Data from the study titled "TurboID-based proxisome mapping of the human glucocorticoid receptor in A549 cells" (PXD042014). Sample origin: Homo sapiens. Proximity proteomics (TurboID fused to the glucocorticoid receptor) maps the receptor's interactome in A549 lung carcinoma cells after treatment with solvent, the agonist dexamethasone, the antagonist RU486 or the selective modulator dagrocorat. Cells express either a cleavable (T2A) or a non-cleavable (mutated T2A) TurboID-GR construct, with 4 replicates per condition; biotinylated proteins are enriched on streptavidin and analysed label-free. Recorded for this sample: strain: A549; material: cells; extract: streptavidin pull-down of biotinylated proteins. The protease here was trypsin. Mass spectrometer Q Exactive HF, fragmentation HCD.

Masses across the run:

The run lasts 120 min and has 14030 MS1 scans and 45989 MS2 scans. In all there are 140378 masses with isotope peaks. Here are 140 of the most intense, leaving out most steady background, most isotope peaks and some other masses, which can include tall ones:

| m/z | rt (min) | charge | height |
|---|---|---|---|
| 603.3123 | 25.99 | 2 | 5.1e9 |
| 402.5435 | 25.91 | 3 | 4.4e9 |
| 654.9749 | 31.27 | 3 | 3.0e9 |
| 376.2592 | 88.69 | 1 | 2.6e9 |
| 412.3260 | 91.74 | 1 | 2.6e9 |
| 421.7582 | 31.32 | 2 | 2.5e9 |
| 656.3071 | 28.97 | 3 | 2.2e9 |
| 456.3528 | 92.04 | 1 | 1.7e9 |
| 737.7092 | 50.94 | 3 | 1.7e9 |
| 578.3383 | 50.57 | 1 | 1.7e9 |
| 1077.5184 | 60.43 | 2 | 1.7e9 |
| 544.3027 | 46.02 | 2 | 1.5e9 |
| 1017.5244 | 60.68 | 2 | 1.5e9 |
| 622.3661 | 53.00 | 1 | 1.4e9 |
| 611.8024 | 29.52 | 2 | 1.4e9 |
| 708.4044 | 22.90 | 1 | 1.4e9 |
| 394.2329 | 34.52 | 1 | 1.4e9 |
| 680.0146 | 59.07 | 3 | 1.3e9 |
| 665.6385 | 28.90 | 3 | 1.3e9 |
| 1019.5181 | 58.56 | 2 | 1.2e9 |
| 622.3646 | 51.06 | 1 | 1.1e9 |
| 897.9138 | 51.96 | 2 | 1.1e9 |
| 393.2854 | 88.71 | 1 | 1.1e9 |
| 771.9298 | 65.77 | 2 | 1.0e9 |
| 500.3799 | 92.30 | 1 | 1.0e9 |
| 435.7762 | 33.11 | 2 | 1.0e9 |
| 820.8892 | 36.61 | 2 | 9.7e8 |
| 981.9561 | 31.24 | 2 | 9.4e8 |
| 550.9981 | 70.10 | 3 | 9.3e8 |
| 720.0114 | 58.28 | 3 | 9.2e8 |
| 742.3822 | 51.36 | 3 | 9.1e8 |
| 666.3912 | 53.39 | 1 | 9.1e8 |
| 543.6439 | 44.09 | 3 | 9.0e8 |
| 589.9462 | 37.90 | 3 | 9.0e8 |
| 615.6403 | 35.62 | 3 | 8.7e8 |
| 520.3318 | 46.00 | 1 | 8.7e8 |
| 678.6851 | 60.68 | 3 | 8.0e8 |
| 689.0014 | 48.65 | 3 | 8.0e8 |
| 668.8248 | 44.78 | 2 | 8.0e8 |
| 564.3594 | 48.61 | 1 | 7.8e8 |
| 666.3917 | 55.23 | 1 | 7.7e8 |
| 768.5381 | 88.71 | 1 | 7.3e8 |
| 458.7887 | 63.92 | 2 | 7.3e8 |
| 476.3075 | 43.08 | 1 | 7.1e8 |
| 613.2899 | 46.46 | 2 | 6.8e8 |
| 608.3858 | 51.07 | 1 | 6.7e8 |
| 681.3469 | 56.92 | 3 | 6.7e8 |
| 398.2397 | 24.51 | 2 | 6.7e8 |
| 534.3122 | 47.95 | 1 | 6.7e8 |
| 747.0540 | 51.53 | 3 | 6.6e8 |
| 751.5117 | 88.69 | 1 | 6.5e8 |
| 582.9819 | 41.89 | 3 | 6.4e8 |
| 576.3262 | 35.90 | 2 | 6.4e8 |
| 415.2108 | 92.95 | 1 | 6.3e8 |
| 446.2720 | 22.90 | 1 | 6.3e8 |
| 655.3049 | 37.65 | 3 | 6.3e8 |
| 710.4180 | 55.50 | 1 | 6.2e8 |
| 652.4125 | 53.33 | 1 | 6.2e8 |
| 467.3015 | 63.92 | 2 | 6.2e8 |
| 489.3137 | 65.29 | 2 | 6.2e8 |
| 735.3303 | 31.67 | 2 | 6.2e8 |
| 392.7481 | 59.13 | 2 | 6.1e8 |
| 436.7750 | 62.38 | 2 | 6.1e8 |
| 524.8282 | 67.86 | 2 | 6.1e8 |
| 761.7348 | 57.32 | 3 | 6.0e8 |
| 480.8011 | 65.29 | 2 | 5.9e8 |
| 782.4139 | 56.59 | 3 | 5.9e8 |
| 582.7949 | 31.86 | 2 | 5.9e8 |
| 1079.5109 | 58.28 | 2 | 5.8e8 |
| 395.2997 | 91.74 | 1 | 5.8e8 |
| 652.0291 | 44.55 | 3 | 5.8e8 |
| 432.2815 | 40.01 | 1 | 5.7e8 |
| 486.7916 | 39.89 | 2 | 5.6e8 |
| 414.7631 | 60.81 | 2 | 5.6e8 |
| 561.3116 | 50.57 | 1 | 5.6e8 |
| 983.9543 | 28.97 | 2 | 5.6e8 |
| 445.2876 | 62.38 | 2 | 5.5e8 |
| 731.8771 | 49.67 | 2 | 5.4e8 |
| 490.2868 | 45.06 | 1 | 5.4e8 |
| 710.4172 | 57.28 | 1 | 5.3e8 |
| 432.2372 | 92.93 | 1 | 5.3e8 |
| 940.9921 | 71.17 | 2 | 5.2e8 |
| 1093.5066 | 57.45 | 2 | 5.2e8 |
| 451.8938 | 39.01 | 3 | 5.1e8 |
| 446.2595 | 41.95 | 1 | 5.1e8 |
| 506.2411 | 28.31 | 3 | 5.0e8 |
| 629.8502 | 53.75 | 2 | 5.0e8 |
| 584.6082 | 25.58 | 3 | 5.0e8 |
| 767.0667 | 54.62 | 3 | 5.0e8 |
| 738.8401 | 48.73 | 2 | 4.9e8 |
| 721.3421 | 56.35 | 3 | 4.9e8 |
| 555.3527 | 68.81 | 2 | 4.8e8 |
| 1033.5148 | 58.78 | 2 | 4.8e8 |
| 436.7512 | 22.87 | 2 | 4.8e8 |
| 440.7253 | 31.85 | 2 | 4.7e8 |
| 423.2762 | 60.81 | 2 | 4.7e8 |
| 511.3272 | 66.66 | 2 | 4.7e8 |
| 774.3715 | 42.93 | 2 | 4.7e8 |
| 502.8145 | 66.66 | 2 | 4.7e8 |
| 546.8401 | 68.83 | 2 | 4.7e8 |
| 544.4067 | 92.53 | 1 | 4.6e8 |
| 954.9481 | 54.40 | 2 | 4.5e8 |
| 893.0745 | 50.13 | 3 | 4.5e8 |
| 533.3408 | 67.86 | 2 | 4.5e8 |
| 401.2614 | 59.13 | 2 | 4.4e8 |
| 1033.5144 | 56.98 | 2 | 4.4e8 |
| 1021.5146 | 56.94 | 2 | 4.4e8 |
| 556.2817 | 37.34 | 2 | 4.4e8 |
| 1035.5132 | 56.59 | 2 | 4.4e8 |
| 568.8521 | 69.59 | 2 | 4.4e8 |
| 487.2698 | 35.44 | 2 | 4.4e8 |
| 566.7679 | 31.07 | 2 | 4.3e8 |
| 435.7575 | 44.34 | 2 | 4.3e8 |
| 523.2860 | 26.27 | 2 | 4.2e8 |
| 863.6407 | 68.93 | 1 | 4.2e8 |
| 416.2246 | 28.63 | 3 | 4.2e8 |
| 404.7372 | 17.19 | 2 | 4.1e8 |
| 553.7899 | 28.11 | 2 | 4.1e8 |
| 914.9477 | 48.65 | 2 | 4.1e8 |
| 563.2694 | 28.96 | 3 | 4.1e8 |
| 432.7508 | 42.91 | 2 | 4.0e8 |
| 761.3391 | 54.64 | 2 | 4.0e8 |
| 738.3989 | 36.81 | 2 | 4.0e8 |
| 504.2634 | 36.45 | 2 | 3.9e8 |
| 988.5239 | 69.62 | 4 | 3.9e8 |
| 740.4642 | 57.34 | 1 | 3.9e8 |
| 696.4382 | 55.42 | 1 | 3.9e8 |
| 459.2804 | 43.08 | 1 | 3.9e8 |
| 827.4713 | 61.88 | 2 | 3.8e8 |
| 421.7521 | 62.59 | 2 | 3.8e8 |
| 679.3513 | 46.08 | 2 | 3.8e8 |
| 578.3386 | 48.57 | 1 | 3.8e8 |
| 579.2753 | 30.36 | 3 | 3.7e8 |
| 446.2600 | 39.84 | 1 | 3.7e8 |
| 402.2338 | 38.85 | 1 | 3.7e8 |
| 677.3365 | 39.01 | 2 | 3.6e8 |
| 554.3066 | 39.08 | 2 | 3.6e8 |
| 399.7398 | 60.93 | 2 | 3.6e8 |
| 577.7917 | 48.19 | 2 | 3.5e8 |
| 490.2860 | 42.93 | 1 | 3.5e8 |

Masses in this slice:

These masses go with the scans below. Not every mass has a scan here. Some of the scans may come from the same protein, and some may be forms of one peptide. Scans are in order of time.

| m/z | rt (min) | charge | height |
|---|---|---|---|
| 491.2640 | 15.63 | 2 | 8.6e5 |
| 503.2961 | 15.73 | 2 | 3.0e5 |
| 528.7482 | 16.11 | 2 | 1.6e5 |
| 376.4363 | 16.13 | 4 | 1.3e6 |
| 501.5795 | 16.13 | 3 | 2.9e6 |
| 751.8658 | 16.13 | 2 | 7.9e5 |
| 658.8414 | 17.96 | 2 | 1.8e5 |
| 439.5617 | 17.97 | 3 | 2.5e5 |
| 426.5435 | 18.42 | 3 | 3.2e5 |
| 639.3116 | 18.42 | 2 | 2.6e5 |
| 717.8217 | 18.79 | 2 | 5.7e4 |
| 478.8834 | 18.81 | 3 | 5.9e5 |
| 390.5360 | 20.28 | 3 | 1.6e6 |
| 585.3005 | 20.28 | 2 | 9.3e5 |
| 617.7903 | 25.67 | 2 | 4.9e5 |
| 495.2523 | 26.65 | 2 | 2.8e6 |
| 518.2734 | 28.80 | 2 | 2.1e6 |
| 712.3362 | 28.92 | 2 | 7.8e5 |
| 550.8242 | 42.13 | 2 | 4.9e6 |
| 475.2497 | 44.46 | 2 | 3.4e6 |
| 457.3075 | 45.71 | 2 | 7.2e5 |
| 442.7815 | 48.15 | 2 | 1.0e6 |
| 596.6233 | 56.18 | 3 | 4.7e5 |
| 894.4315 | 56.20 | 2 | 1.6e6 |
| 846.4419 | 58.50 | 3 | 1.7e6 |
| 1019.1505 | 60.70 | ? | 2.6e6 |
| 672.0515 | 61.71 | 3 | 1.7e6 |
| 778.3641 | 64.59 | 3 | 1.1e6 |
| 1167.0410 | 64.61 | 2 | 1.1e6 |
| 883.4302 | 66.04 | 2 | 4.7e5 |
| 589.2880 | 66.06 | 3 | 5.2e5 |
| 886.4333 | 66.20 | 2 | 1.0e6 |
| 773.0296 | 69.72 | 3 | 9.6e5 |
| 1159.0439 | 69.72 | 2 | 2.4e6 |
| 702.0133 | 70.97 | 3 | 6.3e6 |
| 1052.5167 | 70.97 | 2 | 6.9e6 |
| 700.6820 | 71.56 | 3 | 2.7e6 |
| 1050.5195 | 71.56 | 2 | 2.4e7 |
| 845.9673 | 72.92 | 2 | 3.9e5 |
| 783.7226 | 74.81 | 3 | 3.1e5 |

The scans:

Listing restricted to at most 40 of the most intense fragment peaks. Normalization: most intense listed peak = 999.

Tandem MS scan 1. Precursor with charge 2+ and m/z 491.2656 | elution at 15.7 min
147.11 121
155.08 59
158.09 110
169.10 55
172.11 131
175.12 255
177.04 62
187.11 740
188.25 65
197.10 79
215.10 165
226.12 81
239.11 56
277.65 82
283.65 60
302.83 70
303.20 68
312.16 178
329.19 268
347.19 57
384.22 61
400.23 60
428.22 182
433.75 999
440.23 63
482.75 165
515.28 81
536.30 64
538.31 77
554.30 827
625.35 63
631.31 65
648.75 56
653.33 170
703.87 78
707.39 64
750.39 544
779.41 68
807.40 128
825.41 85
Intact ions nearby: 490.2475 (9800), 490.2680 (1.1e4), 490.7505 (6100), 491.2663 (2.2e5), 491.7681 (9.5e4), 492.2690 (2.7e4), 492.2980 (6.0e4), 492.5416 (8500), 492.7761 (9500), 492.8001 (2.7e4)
Best match: DVGRPQPGR (0.99)
Protein: Transgelin-2 (TAGLN2, P37802)
Annotation: 433.75 (y8(2+)); 554.30 (y5); 187.11 (a2); 750.39 (b7); 329.19 (y3); 175.12 (y1); 428.22 (b4); 312.16 (y3-17); 653.33 (b6); 215.10 (b2); 482.75 (precursor-17(2+)); 807.40 (b8); 158.09 (y1-17); 277.65 (y5(2+)); 226.12 (PQ internal); 779.41 (a8); 384.22 (y7(2+)); 400.23 (a4); 155.08 (PG internal); 347.19 (y6-17(2+))

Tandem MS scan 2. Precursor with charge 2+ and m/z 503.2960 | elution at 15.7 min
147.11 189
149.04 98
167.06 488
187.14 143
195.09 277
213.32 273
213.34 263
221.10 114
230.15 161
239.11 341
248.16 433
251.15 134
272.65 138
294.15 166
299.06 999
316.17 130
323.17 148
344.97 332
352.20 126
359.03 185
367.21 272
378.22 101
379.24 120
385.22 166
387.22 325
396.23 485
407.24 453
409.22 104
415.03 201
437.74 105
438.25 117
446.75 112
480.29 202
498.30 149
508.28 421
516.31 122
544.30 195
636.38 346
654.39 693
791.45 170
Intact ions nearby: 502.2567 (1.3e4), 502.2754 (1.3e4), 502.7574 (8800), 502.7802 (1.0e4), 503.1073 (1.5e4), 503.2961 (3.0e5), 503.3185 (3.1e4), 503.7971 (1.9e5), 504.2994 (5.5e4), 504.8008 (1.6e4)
Best match: LTHGVLHTK (0.99)
Protein: 5'-3' exonuclease PLD3 (PLD3, Q8IV08)
Annotation: 654.39 (y6); 396.23 (y7(2+)); 407.24 (HGVL internal); 248.16 (y2); 508.28 (b5); 636.38 (y6-18); 239.11 (TH internal); 387.22 (y7-18(2+)); 195.09 (HG internal); 367.21 (y3-18); 480.29 (y4-18); 147.11 (y1); 791.45 (y7); 385.22 (y3); 294.15 (HGV internal); 230.15 (y2-18); 498.30 (y4); 187.14 (a2); 251.15 (LH internal); 352.20 (b3); 438.25 (y8-17(2+)); 221.10 (TH-18 internal); 446.75 (y8(2+)); 437.74 (y8-18(2+)); 409.22 (b4)

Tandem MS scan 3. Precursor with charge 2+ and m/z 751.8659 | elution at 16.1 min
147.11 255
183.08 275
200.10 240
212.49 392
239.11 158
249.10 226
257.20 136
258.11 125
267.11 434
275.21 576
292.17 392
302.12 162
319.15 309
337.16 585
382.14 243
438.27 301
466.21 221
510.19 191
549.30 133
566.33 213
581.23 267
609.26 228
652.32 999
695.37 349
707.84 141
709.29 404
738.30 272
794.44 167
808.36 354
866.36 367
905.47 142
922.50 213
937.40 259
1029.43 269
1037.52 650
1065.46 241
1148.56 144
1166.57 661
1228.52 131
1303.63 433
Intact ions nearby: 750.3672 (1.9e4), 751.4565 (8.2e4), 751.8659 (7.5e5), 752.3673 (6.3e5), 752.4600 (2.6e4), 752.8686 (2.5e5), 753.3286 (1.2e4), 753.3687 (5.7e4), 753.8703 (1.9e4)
Best match: AQHEDQVEQYKK (0.99)
Protein: Prelamin-A/C (LMNA, P02545)
Annotation: 652.32 (y10(2+)); 1166.57 (y9); 1037.52 (y8); 337.16 (b3); 275.21 (y2); 267.11 (HE internal); 1303.63 (y10); 709.29 (b6); 292.17 (YK internal); 808.36 (b7); 695.37 (y5); 319.15 (b3-18); 438.27 (y3); 183.08 (b2-17); 581.23 (b5); 937.40 (b8); 147.11 (y1); 382.14 (HED internal); 1065.46 (b9); 200.10 (b2); 249.10 (HE-18 internal); 466.21 (b4); 922.50 (y7); 566.33 (y4); 510.19 (QHED internal); 794.44 (y6); 239.11 (HE-28 internal); 1148.56 (y9-18); 905.47 (y7-17); 707.84 (y11-17(2+)); 257.20 (y2-18); 549.30 (y4-17); 1228.52 (b10); 258.11 (EQ internal)

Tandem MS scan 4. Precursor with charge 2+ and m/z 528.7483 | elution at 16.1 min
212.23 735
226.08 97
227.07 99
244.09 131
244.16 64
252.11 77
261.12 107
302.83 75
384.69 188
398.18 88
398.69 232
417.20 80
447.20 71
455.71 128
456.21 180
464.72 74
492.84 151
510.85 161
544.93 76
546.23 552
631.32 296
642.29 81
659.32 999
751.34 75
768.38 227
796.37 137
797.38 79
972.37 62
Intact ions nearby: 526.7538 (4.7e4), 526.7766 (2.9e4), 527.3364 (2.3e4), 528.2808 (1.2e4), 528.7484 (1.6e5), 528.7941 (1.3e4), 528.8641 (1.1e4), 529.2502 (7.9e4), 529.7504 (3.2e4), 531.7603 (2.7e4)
Best match: RMEELHNQ (0.99)
Protein: Splicing factor, proline- and glutamine-rich (SFPQ, P23246) (or a close relative)
Annotation: 659.32 (b5); 546.23 (b4); 631.32 (a5); 398.69 (b6(2+)); 768.38 (a6); 796.37 (b6); 244.09 (y2-17); 455.71 (b7(2+)); 261.12 (y2); 398.18 (y3); 642.29 (b5-17); 417.20 (b3); 252.11 (HN internal); 751.34 (y6-18); 447.20 (b7-17(2+))

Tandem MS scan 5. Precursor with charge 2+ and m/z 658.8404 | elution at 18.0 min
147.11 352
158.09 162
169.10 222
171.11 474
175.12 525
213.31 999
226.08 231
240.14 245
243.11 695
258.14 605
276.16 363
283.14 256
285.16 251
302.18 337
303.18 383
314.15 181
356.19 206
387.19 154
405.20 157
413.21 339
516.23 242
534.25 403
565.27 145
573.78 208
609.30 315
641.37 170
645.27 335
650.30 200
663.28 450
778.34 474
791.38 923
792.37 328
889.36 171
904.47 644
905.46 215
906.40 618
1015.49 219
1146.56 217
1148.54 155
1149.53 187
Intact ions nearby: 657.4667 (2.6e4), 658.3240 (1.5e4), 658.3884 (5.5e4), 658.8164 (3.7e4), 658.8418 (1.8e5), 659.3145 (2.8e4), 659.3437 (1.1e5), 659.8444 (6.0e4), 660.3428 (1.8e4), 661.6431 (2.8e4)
Best match: VANQIKEEEEK (0.99)
Protein: SEC23-interacting protein (SEC23IP, Q9Y6Y8)
Annotation: 791.38 (y6); 243.11 (NQ internal); 904.47 (y7); 258.14 (y2-18); 171.11 (b2); 663.28 (y5); 534.25 (y4); 276.16 (y2); 147.11 (y1); 413.21 (b4); 645.27 (y5-18); 609.30 (y10(2+)); 285.16 (b3); 516.23 (y4-18); 1015.49 (y8-17); 1146.56 (y9); 573.78 (y9(2+)); 356.19 (NQI internal); 314.15 (ANQ internal); 405.20 (y3); 387.19 (y3-18); 565.27 (y9-17(2+))

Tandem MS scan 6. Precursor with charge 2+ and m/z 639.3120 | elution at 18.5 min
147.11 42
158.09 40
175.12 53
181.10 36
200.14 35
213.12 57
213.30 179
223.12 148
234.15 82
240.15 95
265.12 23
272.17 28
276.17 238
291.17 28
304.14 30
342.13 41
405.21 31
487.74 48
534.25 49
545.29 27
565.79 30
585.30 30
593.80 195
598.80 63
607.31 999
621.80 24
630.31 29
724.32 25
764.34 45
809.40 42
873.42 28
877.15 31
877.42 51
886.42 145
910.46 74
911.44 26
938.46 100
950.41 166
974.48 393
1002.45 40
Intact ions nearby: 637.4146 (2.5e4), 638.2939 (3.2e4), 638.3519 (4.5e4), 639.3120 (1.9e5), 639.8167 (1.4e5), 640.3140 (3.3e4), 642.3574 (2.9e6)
Best match: M(+15.99)RPLTEEETR (0.99)
Protein: 60S ribosome subunit biogenesis protein NIP7 homolog (NIP7, Q9Y221)
Annotation: 607.31 (precursor-64(2+)); 974.48 (y8); 276.17 (y2); 938.46 (b8-64); 240.15 (b2-64); 175.12 (y1); 877.42 (y7); 534.25 (y4); 487.74 (y8(2+)); 764.34 (y6); 158.09 (y1-17); 1002.45 (b8); 405.21 (y3); 565.79 (y9(2+)); 304.14 (b2); 630.31 (precursor-18(2+)); 873.42 (b7)

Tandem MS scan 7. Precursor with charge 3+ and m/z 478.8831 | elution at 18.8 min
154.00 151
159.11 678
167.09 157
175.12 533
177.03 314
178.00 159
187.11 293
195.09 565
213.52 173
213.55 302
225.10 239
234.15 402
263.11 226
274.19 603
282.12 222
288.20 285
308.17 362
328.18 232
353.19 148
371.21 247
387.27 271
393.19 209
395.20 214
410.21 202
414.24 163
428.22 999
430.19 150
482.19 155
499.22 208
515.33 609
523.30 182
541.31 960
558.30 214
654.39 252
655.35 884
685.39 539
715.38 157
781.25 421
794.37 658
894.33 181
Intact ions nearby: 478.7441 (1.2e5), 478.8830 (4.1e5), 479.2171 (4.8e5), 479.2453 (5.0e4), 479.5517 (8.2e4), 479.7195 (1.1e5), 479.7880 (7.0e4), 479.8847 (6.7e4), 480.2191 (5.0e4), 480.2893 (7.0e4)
Best match: KGDEC(+119.00)ELLGHSK (0.85); another sequence or form (0.15)
Protein: Elongation factor Tu, mitochondrial (TUFM, P49411)
Annotation: 428.22 (y4); 541.31 (y5); 781.25 (b6); 234.15 (y2); 308.17 (LGH internal); 654.39 (y6); 371.21 (y3); 282.12 (GHS internal); 395.20 (LGHS internal); 410.21 (y4-18); 523.30 (y5-18); 894.33 (b7); 430.19 (b4); 353.19 (y3-18)

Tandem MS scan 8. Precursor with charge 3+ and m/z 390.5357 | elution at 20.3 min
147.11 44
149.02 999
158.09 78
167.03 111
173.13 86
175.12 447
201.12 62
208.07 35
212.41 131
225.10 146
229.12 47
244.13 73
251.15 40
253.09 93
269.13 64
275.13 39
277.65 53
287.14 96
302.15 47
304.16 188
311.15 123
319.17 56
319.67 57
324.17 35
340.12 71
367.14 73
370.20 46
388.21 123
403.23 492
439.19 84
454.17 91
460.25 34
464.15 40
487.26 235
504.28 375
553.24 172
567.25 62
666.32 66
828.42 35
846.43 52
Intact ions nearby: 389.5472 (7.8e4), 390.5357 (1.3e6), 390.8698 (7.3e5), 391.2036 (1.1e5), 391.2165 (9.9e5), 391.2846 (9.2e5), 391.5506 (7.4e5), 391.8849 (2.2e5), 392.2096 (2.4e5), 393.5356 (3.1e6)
Best match: VSHDNLTVER (0.99)
Protein: E3 ubiquitin-protein ligase Midline-1 (MID1, O15344)
Annotation: 403.23 (y3); 175.12 (y1); 504.28 (y4); 304.16 (y2); 553.24 (b5); 225.10 (SH internal); 287.14 (y2-17); 253.09 (HD internal); 454.17 (SHDN internal); 173.13 (TV-28 internal); 439.19 (b4); 158.09 (y1-17); 367.14 (HDN internal); 340.12 (SHD internal); 666.32 (b6); 201.12 (TV internal); 846.43 (y7); 229.12 (VE internal); 828.42 (y7-18); 324.17 (b3)

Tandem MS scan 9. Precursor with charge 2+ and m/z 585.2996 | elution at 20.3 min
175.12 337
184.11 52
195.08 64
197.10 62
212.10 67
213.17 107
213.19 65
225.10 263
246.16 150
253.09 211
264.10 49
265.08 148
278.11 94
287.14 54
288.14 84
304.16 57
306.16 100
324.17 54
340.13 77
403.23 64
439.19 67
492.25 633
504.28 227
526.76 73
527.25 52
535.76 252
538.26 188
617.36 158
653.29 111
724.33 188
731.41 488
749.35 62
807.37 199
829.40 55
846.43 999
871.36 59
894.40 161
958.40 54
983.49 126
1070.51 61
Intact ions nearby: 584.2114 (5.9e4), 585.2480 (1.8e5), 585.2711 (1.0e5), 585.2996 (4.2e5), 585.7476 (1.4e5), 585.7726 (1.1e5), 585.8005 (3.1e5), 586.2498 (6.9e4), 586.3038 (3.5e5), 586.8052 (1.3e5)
The same neutral mass as scan 8, at another charge and at about the same time. Recurring here: scan 8's b3, b4, y1, y2, y3, y4 and y7.
Best match: VSHDNLTVER (0.99)
Protein: E3 ubiquitin-protein ligase Midline-1 (MID1, O15344)
Annotation: 846.43 (y7); 492.25 (y8(2+)); 731.41 (y6); 175.12 (y1); 225.10 (SH internal); 535.76 (y9(2+)); 504.28 (y4); 253.09 (HD internal); 617.36 (y5); 983.49 (y8); 306.16 (b3-18); 340.13 (SHD internal); 526.76 (y9-18(2+)); 439.19 (b4); 403.23 (y3); 197.10 (SH-28 internal); 749.35 (b7-18); 304.16 (y2); 829.40 (y7-17); 324.17 (b3); 287.14 (y2-17); 527.25 (y9-17(2+))
Likely co-fragmented peptide: NPSM(+15.99)ADYEAR (2+), giving 212.10 (b2); 246.16 (y2); 538.26 (y4); 653.29 (y5); 724.33 (y6); 871.36 (y7); 958.40 (y8)

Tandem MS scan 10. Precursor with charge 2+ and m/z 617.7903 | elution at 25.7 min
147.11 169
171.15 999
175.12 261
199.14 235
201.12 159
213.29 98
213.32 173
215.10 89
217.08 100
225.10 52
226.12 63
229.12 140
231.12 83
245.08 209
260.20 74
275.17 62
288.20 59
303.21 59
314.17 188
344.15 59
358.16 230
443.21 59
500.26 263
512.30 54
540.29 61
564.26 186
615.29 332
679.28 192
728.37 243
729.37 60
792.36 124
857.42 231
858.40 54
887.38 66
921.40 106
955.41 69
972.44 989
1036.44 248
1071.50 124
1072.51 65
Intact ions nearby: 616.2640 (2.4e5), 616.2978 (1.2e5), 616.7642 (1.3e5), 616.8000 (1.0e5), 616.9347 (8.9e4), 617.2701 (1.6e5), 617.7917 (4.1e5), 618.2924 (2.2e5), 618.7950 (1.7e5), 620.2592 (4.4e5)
Best match: VVDELDNQM(+15.99)R (0.99)
Protein: Adenylate kinase isoenzyme 6 (AK6, Q9Y3D8)
Annotation: 171.15 (a2); 972.44 (y8-64); 615.29 (y5-64); 500.26 (y4-64); 175.12 (y1); 1036.44 (y8); 728.37 (y6-64); 199.14 (b2); 358.16 (DEL internal); 679.28 (y5); 314.17 (b3); 564.26 (y4); 792.36 (y6); 921.40 (y7); 443.21 (b4); 344.15 (VDE internal)

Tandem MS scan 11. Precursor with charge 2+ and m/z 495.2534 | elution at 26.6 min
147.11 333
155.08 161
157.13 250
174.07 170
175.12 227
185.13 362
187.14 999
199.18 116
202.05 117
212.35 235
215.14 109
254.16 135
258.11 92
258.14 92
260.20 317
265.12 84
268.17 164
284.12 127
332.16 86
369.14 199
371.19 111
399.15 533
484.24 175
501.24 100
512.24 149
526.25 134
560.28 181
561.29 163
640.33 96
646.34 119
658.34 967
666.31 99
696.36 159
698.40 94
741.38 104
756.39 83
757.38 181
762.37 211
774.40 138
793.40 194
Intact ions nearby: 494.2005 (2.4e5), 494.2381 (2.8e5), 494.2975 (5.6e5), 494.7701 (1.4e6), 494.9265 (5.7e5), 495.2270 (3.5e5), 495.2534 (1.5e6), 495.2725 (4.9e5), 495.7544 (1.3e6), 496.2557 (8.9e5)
Best match: LAM(+15.99)PGEDLK (0.99)
Protein: Elongation factor Tu, mitochondrial (TUFM, P49411)
Annotation: 658.34 (y6); 399.15 (PGED internal); 185.13 (b2); 147.11 (y1); 260.20 (y2); 157.13 (a2); 268.17 (b3-64); 561.29 (y5); 512.24 (PGEDL internal); 284.12 (PGE internal); 741.38 (y7-64); 666.31 (b7-64); 640.33 (y6-18); 332.16 (b3)

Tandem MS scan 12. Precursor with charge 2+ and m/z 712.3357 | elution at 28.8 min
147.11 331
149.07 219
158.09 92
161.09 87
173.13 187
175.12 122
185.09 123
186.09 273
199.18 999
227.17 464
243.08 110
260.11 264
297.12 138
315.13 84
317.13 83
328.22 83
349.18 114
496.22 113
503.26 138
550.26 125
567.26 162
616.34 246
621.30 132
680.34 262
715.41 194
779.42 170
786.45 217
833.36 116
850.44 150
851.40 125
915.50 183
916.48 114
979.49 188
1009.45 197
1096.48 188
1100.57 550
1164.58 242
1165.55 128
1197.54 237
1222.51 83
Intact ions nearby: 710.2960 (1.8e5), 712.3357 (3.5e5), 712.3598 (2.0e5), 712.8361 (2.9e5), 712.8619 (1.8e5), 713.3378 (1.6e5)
Best match: MQGQEAVLAM(+15.99)SSR (0.99)
Protein: Splicing factor 3B subunit 3 (SF3B3, Q15393)
Annotation: 1100.57 (y11-64); 260.11 (b2); 680.34 (y6); 616.34 (y6-64); 1164.58 (y11); 786.45 (y8-64); 715.41 (y7-64); 979.49 (y9); 915.50 (y9-64); 779.42 (y7); 567.26 (y5); 297.12 (GQE-18 internal); 503.26 (y5-64); 175.12 (y1); 349.18 (y3); 496.22 (y4); 243.08 (b2-17); 158.09 (y1-17); 315.13 (GQE internal); 317.13 (b3)

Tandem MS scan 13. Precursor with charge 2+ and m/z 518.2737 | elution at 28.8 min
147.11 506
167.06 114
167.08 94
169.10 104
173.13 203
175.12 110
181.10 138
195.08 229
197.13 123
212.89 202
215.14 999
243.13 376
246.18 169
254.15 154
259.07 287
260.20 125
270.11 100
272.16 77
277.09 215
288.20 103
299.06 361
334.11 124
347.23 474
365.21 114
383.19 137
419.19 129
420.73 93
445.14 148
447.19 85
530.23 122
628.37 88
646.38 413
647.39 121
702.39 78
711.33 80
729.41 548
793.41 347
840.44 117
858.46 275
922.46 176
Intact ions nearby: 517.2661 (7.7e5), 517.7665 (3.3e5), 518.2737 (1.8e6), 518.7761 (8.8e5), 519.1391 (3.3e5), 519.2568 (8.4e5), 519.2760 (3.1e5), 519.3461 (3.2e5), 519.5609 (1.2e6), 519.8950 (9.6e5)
Best match: LEM(+15.99)EGITVK (0.99)
Protein: Probable ATP-dependent RNA helicase DDX46 (DDX46, Q7L014)
Annotation: 215.14 (a2); 729.41 (y7-64); 147.11 (y1); 347.23 (y3); 646.38 (y6); 243.13 (b2); 793.41 (y7); 259.07 (EM(+15.99)-18 internal); 858.46 (y8-64); 277.09 (EM(+15.99) internal); 922.46 (y8); 246.18 (y2); 254.15 (GIT-18 internal); 334.11 (M(+15.99)EG internal); 628.37 (y6-18); 447.19 (M(+15.99)EGI internal); 272.16 (GIT internal)

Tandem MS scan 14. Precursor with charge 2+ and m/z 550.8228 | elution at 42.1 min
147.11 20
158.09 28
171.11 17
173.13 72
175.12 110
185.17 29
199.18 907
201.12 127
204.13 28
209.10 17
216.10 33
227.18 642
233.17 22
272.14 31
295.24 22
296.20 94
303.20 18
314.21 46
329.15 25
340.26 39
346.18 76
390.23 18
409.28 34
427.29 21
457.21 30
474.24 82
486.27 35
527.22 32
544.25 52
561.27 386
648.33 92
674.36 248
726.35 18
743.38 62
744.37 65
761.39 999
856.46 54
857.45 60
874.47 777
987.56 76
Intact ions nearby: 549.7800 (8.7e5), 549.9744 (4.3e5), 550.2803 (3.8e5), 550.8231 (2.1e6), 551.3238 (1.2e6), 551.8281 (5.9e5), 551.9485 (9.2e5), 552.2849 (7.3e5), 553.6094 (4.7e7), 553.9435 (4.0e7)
Best match: LLISLSQGNR (0.99)
Protein: Annexin A11 (ANXA11, P50995)
Annotation: 761.39 (y7); 199.18 (a2); 874.47 (y8); 227.18 (b2); 561.27 (y5); 674.36 (y6); 201.12 (IS internal); 175.12 (y1); 296.20 (LIS-18 internal); 474.24 (y4); 987.56 (y9); 346.18 (y3); 173.13 (IS-28 internal); 744.37 (y7-17); 743.38 (y7-18); 857.45 (y8-17); 856.46 (y8-18); 544.25 (y5-17); 314.21 (LIS internal); 340.26 (b3); 409.28 (b4-18); 216.10 (SQ internal); 272.14 (y2-17); 457.21 (y4-17); 158.09 (y1-17); 329.15 (y3-17); 427.29 (b4)

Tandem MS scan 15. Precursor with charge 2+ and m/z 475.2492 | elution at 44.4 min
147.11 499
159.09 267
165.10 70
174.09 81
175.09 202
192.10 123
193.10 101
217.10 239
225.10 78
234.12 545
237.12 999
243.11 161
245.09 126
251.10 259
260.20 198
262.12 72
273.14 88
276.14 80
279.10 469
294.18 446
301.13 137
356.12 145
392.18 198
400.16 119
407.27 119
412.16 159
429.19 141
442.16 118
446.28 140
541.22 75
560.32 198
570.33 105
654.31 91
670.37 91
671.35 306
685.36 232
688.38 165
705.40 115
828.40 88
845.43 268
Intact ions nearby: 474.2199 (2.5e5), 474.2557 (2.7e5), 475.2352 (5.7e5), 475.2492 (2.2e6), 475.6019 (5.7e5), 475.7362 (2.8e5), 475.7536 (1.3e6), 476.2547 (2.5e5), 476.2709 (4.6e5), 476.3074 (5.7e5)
Best match: NFQNWLK (0.99)
Protein: Transgelin-2 (TAGLN2, P37802)
Annotation: 234.12 (a2); 147.11 (y1); 671.35 (y5-17); 159.09 (W immonium); 560.32 (y4); 260.20 (y2); 688.38 (y5); 429.19 (QNW internal); 446.28 (y3); 245.09 (b2-17); 262.12 (b2)

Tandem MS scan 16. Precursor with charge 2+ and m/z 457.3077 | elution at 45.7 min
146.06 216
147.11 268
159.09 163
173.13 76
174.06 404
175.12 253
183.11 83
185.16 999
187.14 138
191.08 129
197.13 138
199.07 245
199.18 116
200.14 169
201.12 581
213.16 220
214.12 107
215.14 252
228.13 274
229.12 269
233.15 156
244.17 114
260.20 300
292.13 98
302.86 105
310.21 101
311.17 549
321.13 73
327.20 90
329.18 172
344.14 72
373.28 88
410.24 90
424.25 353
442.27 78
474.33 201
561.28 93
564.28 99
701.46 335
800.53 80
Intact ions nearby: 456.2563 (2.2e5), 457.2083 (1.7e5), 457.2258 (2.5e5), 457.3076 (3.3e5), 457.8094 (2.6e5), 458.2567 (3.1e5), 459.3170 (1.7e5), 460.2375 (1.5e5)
Best match: LVNITIIK (0.85); IVNITILK (0.15)
Protein: Integrin beta-4 (ITGB4, P16144) (or a close relative)
Annotation, assuming the first: 185.16 (a2); 311.17 (NIT-18 internal); 701.46 (y6); 260.20 (y2); 147.11 (y1); 213.16 (b2); 474.33 (y4); 329.18 (NIT internal); 327.20 (b3); 373.28 (y3); 800.53 (y7)

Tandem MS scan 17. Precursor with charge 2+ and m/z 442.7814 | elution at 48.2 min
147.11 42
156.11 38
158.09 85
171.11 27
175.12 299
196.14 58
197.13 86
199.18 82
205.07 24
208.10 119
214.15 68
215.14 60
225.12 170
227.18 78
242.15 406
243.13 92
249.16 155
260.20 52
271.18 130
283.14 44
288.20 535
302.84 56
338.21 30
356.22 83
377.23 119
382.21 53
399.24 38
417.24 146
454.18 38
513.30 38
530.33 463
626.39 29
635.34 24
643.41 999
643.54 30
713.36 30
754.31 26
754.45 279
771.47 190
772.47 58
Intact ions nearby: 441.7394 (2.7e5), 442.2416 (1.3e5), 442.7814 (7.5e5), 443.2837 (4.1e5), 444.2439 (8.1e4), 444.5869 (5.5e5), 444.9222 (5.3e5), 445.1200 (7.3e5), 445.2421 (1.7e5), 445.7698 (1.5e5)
Best match: LQILELR (0.95)
Protein: Erbin (ERBIN, Q96RT1) (or a close relative)
Annotation: 643.41 (y5); 288.20 (y2); 530.33 (y4); 242.15 (b2); 175.12 (y1); 754.45 (y6-17); 771.47 (y6); 225.12 (b2-17); 417.24 (y3); 271.18 (y2-17); 377.23 (y6-18(2+)); 243.13 (LE internal); 158.09 (y1-17); 356.22 (ILE internal); 199.18 (IL-28 internal); 227.18 (IL internal); 214.15 (a2); 215.14 (LE-28 internal); 513.30 (y4-17); 399.24 (y3-18); 338.21 (b3-17); 626.39 (y5-17)

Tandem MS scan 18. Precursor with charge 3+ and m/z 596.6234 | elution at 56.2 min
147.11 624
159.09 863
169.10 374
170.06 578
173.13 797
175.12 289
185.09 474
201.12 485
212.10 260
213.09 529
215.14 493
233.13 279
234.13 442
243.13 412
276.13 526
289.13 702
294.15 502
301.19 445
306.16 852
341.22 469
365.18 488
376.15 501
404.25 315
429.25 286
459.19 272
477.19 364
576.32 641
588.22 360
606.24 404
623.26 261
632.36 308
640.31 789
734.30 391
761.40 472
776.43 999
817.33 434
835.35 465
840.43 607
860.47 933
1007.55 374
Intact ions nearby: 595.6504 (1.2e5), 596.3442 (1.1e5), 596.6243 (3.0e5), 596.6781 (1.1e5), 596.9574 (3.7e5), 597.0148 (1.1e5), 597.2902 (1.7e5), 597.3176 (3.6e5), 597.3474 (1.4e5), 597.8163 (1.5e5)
Best match: DPYTEQTISLFQAM(+15.99)K (0.95)
Protein: Plectin (PLEC, Q15149)
Annotation: 776.43 (y7-64); 640.31 (y5); 576.32 (y5-64); 147.11 (y1); 840.43 (y7); 213.09 (b2); 276.13 (y2-18); 294.15 (y2); 376.15 (b3); 365.18 (y3); 185.09 (a2); 835.35 (b7); 301.19 (y3-64); 817.33 (b7-18); 606.24 (b5); 734.30 (b6); 477.19 (b4); 588.22 (b5-18); 429.25 (y4-64); 459.19 (b4-18)

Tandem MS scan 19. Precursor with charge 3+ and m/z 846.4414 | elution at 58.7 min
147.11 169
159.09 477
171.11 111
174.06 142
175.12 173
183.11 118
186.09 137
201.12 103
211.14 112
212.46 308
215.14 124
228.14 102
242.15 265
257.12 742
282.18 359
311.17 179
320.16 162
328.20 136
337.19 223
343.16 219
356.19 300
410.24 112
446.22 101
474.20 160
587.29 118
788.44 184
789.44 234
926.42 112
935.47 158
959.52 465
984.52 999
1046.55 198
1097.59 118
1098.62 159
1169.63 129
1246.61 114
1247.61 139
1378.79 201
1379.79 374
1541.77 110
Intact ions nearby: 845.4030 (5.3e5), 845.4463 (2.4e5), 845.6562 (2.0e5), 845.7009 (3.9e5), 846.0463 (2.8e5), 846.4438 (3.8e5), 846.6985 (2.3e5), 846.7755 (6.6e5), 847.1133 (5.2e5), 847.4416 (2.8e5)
Best match: AGQVVTIWAAGAGATHSPPTDLVW(+3.99)K (0.35); another sequence or form (0.65)
Protein: Prelamin-A/C (LMNA, P02545), if the peptide is right
Annotation: 257.12 (b3); 159.09 (W immonium); 959.52 (y8); 356.19 (b4); 337.19 (y2); 1046.55 (y9); 147.11 (y1); 320.16 (y2-17); 186.09 (GAG internal); 328.20 (a4)

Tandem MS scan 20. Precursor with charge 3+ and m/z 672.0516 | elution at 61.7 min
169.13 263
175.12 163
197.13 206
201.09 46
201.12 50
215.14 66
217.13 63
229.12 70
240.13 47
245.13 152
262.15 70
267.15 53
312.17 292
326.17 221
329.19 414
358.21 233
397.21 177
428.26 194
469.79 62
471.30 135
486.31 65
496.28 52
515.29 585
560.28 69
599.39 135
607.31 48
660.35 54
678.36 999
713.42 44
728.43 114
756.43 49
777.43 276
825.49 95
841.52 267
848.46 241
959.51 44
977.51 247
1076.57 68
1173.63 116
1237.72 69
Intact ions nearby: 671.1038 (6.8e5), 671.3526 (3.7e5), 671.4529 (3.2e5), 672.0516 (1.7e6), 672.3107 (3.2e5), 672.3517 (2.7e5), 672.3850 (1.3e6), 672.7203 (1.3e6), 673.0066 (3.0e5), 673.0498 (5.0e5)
Best match: LEKPFLLPVEAVYSVPGR (0.99)
Protein: Elongation factor Tu, mitochondrial (TUFM, P49411)
Annotation: 678.36 (y6); 515.29 (y5); 329.19 (y3); 312.17 (y3-17); 777.43 (y7); 841.52 (b7); 169.13 (PV-28 internal); 977.51 (y9); 848.46 (y8); 358.21 (PFL internal); 326.17 (PVE internal); 197.13 (PV internal); 428.26 (y4); 397.21 (PVEA internal); 175.12 (y1); 245.13 (PF internal); 471.30 (PFLL internal); 1173.63 (y11); 728.43 (b6); 229.12 (VE internal); 1237.72 (b11); 1076.57 (y10); 215.14 (a2); 486.31 (KPFL internal); 217.13 (PF-28 internal); 469.79 (b8(2+)); 660.35 (y6-18); 496.28 (PVEAV internal); 201.12 (VE-28 internal); 201.09 (EA internal)

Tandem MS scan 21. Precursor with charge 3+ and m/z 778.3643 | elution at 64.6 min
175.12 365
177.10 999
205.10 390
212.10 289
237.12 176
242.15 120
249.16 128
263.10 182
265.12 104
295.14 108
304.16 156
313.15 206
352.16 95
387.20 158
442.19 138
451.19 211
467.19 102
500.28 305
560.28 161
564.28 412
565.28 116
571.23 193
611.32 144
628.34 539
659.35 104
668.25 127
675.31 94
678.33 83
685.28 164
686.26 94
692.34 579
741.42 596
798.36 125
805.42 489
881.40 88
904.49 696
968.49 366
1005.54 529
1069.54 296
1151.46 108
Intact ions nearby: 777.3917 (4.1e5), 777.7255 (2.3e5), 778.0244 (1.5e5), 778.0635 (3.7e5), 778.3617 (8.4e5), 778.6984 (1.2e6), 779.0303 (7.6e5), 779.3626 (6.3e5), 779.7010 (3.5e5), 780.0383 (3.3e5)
Best match: GFFDPNTEENLTYLQLM(+15.99)ER (0.99)
Protein: Plectin (PLEC, Q15149)
Annotation: 177.10 (a2); 904.49 (y7-64); 741.42 (y6-64); 692.34 (y5); 628.34 (y5-64); 1005.54 (y8-64); 805.42 (y6); 564.28 (y4); 205.10 (b2); 968.49 (y7); 175.12 (y1); 500.28 (y4-64); 1069.54 (y8); 212.10 (PN internal); 451.19 (y3); 313.15 (PNT internal); 571.23 (PNTEE internal); 263.10 (FD internal); 237.12 (TY-28 internal); 685.28 (PNTEEN internal); 387.20 (y3-64); 304.16 (y2); 442.19 (PNTE internal); 242.15 (LQ internal); 1151.46 (b10); 295.14 (FF internal); 265.12 (TY internal); 467.19 (b4); 352.16 (b3); 675.31 (y5-17)

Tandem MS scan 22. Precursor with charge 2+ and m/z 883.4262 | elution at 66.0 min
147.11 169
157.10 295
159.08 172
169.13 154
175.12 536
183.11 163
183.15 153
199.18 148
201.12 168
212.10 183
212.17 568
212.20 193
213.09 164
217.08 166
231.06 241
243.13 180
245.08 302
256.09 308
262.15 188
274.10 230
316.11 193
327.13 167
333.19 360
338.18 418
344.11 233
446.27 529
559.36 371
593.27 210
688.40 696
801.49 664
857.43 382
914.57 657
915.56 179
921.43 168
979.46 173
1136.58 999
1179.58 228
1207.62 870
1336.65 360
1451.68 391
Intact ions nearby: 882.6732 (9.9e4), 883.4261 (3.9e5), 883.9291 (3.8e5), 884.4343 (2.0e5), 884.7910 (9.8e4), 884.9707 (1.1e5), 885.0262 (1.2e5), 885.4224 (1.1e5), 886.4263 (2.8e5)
Best match: GVGTDEAC(+119.00)LIEILASR (0.90)
Protein: Annexin A11 (ANXA11, P50995)
Annotation: 1136.58 (y9); 1207.62 (y10); 688.40 (y6); 801.49 (y7); 914.57 (y8); 175.12 (y1); 446.27 (y4); 1451.68 (y12); 559.36 (y5); 1336.65 (y11); 333.19 (y3); 256.09 (GTD-18 internal); 245.08 (DE internal); 157.10 (b2); 274.10 (GTD internal); 316.11 (DEA internal); 262.15 (y2); 243.13 (IE internal); 159.08 (GT internal); 217.08 (TD internal)

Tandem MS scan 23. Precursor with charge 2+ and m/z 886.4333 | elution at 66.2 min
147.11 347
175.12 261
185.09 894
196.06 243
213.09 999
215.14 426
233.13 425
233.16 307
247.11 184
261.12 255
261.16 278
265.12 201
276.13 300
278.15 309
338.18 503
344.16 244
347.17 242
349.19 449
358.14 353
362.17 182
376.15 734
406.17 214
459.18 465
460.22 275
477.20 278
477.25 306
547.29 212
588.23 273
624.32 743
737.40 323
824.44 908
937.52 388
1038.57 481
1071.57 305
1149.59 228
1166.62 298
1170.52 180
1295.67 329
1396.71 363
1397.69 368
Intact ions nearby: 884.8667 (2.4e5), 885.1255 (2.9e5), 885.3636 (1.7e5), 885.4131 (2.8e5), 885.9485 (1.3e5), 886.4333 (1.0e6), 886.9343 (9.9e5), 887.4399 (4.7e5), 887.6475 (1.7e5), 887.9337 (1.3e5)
Against scan 18, the neutral mass is about 16.00 Da lighter. Shared peaks include scan 18's b2, b3, b4 and y1. Moved by the same mass: scan 18's y2 to 278.15, y3 to 349.19, y5 to 624.32, y7 to 824.44.
Best match: DPYTEQTISLFQAMK (0.99)
Protein: Plectin (PLEC, Q15149)
Annotation: 213.09 (b2); 824.44 (y7); 185.09 (a2); 624.32 (y5); 376.15 (b3); 1038.57 (y9); 459.18 (b4-18); 349.19 (y3); 215.14 (TI internal); 937.52 (y8); 1396.71 (y12); 358.14 (b3-18); 147.11 (y1); 1295.67 (y11); 737.40 (y6); 278.15 (y2); 233.16 (LF-28 internal); 477.25 (y4); 276.13 (FQ internal); 1166.62 (y10); 261.16 (LF internal); 477.20 (b4); 460.22 (y4-17); 588.23 (b5-18); 261.12 (y2-17); 344.16 (PYT-18 internal); 347.17 (FQA internal); 1149.59 (y10-17); 265.12 (YT internal); 247.11 (YT-18 internal); 362.17 (PYT internal)

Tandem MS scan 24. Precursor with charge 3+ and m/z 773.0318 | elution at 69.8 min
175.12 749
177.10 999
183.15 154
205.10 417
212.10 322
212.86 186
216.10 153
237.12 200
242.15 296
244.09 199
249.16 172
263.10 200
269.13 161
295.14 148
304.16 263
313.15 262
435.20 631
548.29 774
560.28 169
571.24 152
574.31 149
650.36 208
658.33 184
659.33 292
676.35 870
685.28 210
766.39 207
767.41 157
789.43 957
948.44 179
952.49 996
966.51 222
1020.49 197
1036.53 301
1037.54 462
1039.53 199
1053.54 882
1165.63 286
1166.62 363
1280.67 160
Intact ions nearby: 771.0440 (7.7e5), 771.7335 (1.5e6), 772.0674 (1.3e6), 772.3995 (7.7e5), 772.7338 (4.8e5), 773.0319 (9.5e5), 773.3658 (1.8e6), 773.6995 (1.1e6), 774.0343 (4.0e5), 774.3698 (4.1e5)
Compared with scan 21, this peptide measures about 16.00 Da lighter. The peaks in common include scan 21's b2, y1 and y2. Shifted by that mass: scan 21's y3 to 435.20, y4 to 548.29, y5 to 676.35, y6 to 789.43, y7 to 952.49.
Best match: GFFDPNTEENLTYLQLMER (0.99)
Protein: Plectin (PLEC, Q15149)
Annotation: 177.10 (a2); 952.49 (y7); 789.43 (y6); 1053.54 (y8); 676.35 (y5); 548.29 (y4); 175.12 (y1); 435.20 (y3); 205.10 (b2); 1166.62 (y9); 212.10 (PN internal); 242.15 (LQ internal); 304.16 (y2); 313.15 (PNT internal); 685.28 (PNTEEN internal); 263.10 (FD internal); 244.09 (EN internal); 658.33 (y5-18); 1280.67 (y10); 216.10 (NT internal); 295.14 (PNT-18 internal)

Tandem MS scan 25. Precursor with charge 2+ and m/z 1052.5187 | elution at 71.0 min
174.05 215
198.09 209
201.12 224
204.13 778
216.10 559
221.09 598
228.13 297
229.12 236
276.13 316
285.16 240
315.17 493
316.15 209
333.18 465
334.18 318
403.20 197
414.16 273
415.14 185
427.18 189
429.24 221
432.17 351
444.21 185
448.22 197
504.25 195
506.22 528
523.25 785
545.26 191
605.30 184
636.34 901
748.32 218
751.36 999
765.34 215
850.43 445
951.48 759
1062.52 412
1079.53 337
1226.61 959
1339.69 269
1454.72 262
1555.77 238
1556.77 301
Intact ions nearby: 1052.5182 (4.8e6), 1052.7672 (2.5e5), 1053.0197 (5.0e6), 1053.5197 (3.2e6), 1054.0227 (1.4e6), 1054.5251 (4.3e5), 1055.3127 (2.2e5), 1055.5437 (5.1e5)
Best match: YGINTTDIFQTVDLW(+3.99)EGK (0.90)
Protein: Transgelin-2 (TAGLN2, P37802)
Annotation: 751.36 (y6); 1226.61 (y10); 636.34 (y5); 523.25 (y4); 204.13 (y2); 951.48 (y8); 221.09 (b2); 216.10 (NT internal); 506.22 (y4-17); 315.17 (y3-18); 333.18 (y3); 850.43 (y7); 1062.52 (y9-17); 432.17 (NTTD internal); 1079.53 (y9); 334.18 (b3); 276.13 (FQ internal); 1556.77 (y13 iso1); 228.13 (IN internal); 1339.69 (y11); 1454.72 (y12); 285.16 (GIN internal); 1555.77 (y13); 229.12 (DI internal); 201.12 (TV internal); 748.32 (b7-17); 765.34 (b7); 316.15 (y3-17); 198.09 (NT-18 internal); 448.22 (b4); 504.25 (DIFQ internal); 444.21 (QTVD internal); 605.30 (y10-17(2+))

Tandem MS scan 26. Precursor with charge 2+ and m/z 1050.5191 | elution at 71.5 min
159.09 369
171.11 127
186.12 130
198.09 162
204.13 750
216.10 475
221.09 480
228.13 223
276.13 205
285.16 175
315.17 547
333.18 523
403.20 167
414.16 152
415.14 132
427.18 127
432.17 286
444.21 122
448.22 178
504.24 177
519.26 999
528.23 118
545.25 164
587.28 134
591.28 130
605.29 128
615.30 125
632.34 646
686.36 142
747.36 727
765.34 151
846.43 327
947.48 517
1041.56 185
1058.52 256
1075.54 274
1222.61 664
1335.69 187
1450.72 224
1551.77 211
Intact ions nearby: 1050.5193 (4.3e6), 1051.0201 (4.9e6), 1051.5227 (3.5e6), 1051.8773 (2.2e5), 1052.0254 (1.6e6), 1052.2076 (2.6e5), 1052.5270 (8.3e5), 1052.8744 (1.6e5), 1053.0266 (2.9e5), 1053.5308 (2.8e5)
Against scan 25, the neutral mass is about 4.00 Da lighter. The peaks in common include that scan's b2, b4, b7, y2 and y3. Shifted by that mass: scan 25's y4 to 519.26, y5 to 632.34, y6 to 747.36, y7 to 846.43, y8 to 947.48.
Best match: YGINTTDIFQTVDLWEGK (0.99)
Protein: Transgelin-2 (TAGLN2, P37802)
Annotation: 519.26 (y4); 204.13 (y2); 747.36 (y6); 1222.61 (y10); 632.34 (y5); 315.17 (y3-18); 333.18 (y3); 947.48 (y8); 221.09 (b2); 216.10 (NT internal); 159.09 (W immonium); 846.43 (y7); 432.17 (NTTD internal); 1075.54 (y9); 1058.52 (y9-17); 1450.72 (y12); 228.13 (IN internal); 1551.77 (y13); 276.13 (FQ internal); 1335.69 (y11); 448.22 (b4); 504.24 (DIFQ internal); 285.16 (GIN internal); 198.09 (NT-18 internal); 765.34 (b7); 186.12 (y2-18); 171.11 (GI internal); 444.21 (QTVD internal)

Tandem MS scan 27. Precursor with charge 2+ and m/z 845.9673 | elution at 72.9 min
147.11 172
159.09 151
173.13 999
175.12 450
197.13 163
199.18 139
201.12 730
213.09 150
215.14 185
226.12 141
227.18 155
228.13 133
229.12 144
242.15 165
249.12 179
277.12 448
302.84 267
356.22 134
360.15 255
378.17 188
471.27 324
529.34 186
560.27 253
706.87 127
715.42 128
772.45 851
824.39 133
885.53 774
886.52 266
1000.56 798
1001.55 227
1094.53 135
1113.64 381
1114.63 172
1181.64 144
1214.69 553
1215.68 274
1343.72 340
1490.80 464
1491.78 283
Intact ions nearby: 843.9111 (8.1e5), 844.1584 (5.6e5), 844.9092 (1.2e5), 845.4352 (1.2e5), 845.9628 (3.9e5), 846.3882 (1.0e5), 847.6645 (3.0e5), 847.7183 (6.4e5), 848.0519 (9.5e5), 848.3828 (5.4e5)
Best match: TVFETLDIGWQLLR (0.90)
Protein: V-type proton ATPase subunit B, brain isoform (ATP6V1B2, P21281)
Annotation: 173.13 (a2); 772.45 (y6); 1000.56 (y8); 885.53 (y7); 201.12 (b2); 1214.69 (y10); 1490.80 (y12); 175.12 (y1); 277.12 (FE internal); 1113.64 (y9); 360.15 (FET-18 internal); 560.27 (b5-18); 378.17 (FET internal); 529.34 (y4); 215.14 (TL internal); 249.12 (FE-28 internal); 242.15 (QL internal); 197.13 (TL-18 internal); 227.18 (LL internal); 159.09 (W immonium); 229.12 (LD internal); 199.18 (LL-28 internal); 715.42 (y5)

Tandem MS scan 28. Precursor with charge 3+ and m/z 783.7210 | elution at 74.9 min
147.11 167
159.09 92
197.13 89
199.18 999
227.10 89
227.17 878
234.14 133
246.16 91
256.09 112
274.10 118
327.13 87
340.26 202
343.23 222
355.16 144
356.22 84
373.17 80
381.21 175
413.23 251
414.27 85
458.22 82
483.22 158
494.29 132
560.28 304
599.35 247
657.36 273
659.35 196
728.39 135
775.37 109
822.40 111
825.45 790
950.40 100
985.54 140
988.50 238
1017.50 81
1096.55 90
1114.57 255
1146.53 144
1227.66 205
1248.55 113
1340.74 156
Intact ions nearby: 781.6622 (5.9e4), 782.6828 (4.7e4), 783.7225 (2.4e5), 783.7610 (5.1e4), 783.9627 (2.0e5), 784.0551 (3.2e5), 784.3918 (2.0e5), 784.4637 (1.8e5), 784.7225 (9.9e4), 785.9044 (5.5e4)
Best match: DGTVLC(+119.00)ELINALYPEGQAPVK (0.85); another sequence or form (0.15)
Protein: Transgelin-2 (TAGLN2, P37802)
Annotation: 825.45 (y8); 413.23 (y8(2+)); 599.35 (y6); 988.50 (y9); 343.23 (y3); 147.11 (y1); 483.22 (PEGQA internal); 355.16 (b4-18); 728.39 (y7); 274.10 (b3); 1248.55 (b11); 256.09 (b3-18); 950.40 (b8); 414.27 (y4); 356.22 (ELI internal); 373.17 (b4)

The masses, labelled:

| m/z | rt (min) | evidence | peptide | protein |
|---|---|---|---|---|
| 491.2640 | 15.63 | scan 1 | DVGRPQPGR | TAGLN2 |
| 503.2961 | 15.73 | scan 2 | LTHGVLHTK | PLD3 |
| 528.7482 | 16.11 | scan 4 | RMEELHNQ | SFPQ (or a close relative) |
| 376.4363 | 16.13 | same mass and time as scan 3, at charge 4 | AQHEDQVEQYKK | LMNA |
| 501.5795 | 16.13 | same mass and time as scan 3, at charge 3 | AQHEDQVEQYKK | LMNA |
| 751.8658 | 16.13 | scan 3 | AQHEDQVEQYKK | LMNA |
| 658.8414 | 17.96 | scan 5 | VANQIKEEEEK | SEC23IP |
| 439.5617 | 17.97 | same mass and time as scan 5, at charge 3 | VANQIKEEEEK | SEC23IP |
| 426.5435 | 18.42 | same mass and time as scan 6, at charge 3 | M(+15.99)RPLTEEETR | NIP7 |
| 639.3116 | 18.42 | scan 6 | M(+15.99)RPLTEEETR | NIP7 |
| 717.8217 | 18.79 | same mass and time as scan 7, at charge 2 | KGDEC(+119.00)ELLGHSK | TUFM |
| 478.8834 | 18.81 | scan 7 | KGDEC(+119.00)ELLGHSK | TUFM |
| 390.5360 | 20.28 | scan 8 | VSHDNLTVER | MID1 |
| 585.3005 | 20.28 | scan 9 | VSHDNLTVER | MID1 |
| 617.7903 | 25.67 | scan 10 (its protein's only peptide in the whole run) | VVDELDNQM(+15.99)R | AK6 (rests on one peptide) |
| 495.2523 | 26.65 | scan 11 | LAM(+15.99)PGEDLK | TUFM |
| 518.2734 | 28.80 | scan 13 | LEM(+15.99)EGITVK | DDX46 |
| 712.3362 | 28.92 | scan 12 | MQGQEAVLAM(+15.99)SSR | SF3B3 |
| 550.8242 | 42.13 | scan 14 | LLISLSQGNR | ANXA11 |
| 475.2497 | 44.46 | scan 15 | NFQNWLK | TAGLN2 |
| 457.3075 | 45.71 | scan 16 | LVNITIIK | ITGB4 (or a close relative) |
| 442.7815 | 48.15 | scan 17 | LQILELR | ERBIN (or a close relative) |
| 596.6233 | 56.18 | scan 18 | DPYTEQTISLFQAM(+15.99)K | PLEC |
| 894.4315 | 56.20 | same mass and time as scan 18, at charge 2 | DPYTEQTISLFQAM(+15.99)K | PLEC |
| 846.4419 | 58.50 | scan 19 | AGQVVTIWAAGAGATHSPPTDLVW(+3.99)K (only a guess) | LMNA, if the peptide is right |
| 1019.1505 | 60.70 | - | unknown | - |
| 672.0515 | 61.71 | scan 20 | LEKPFLLPVEAVYSVPGR | TUFM |
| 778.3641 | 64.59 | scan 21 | GFFDPNTEENLTYLQLM(+15.99)ER | PLEC |
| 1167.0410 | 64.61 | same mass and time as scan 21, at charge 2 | GFFDPNTEENLTYLQLM(+15.99)ER | PLEC |
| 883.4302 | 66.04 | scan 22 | GVGTDEAC(+119.00)LIEILASR | ANXA11 |
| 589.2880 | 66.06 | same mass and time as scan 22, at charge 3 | GVGTDEAC(+119.00)LIEILASR | ANXA11 |
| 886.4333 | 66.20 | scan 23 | DPYTEQTISLFQAMK | PLEC |
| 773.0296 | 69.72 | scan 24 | GFFDPNTEENLTYLQLMER | PLEC |
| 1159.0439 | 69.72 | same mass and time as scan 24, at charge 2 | GFFDPNTEENLTYLQLMER | PLEC |
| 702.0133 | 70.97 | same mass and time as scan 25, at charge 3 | YGINTTDIFQTVDLW(+3.99)EGK | TAGLN2 |
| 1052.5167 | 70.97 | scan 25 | YGINTTDIFQTVDLW(+3.99)EGK | TAGLN2 |
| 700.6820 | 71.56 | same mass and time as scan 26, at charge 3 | YGINTTDIFQTVDLWEGK | TAGLN2 |
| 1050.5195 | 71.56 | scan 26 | YGINTTDIFQTVDLWEGK | TAGLN2 |
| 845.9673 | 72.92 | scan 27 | TVFETLDIGWQLLR | ATP6V1B2 |
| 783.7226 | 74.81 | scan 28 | DGTVLC(+119.00)ELINALYPEGQAPVK | TAGLN2 |

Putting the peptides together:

- Scans 1, 15, 25, 26 and 28: 4 peptides of Transgelin-2 (TAGLN2, P37802). These scans cover residues 41-49, 51-78 and 103-120 of its 199 residues.
- Scans 7, 11 and 20: 3 peptides of Elongation factor Tu, mitochondrial (TUFM, P49411). These scans cover residues 257-274, 289-300 and 400-408 of its 455 residues.
- Scans 14 and 22: 2 peptides of Annexin A11 (ANXA11, P50995). These scans cover residues 287-302 and 337-346 of its 505 residues.
- Scans 18, 21, 23 and 24: 2 peptides of Plectin (PLEC, Q15149). These scans cover residues 3910-3924 and 4226-4244 of its 4684 residues.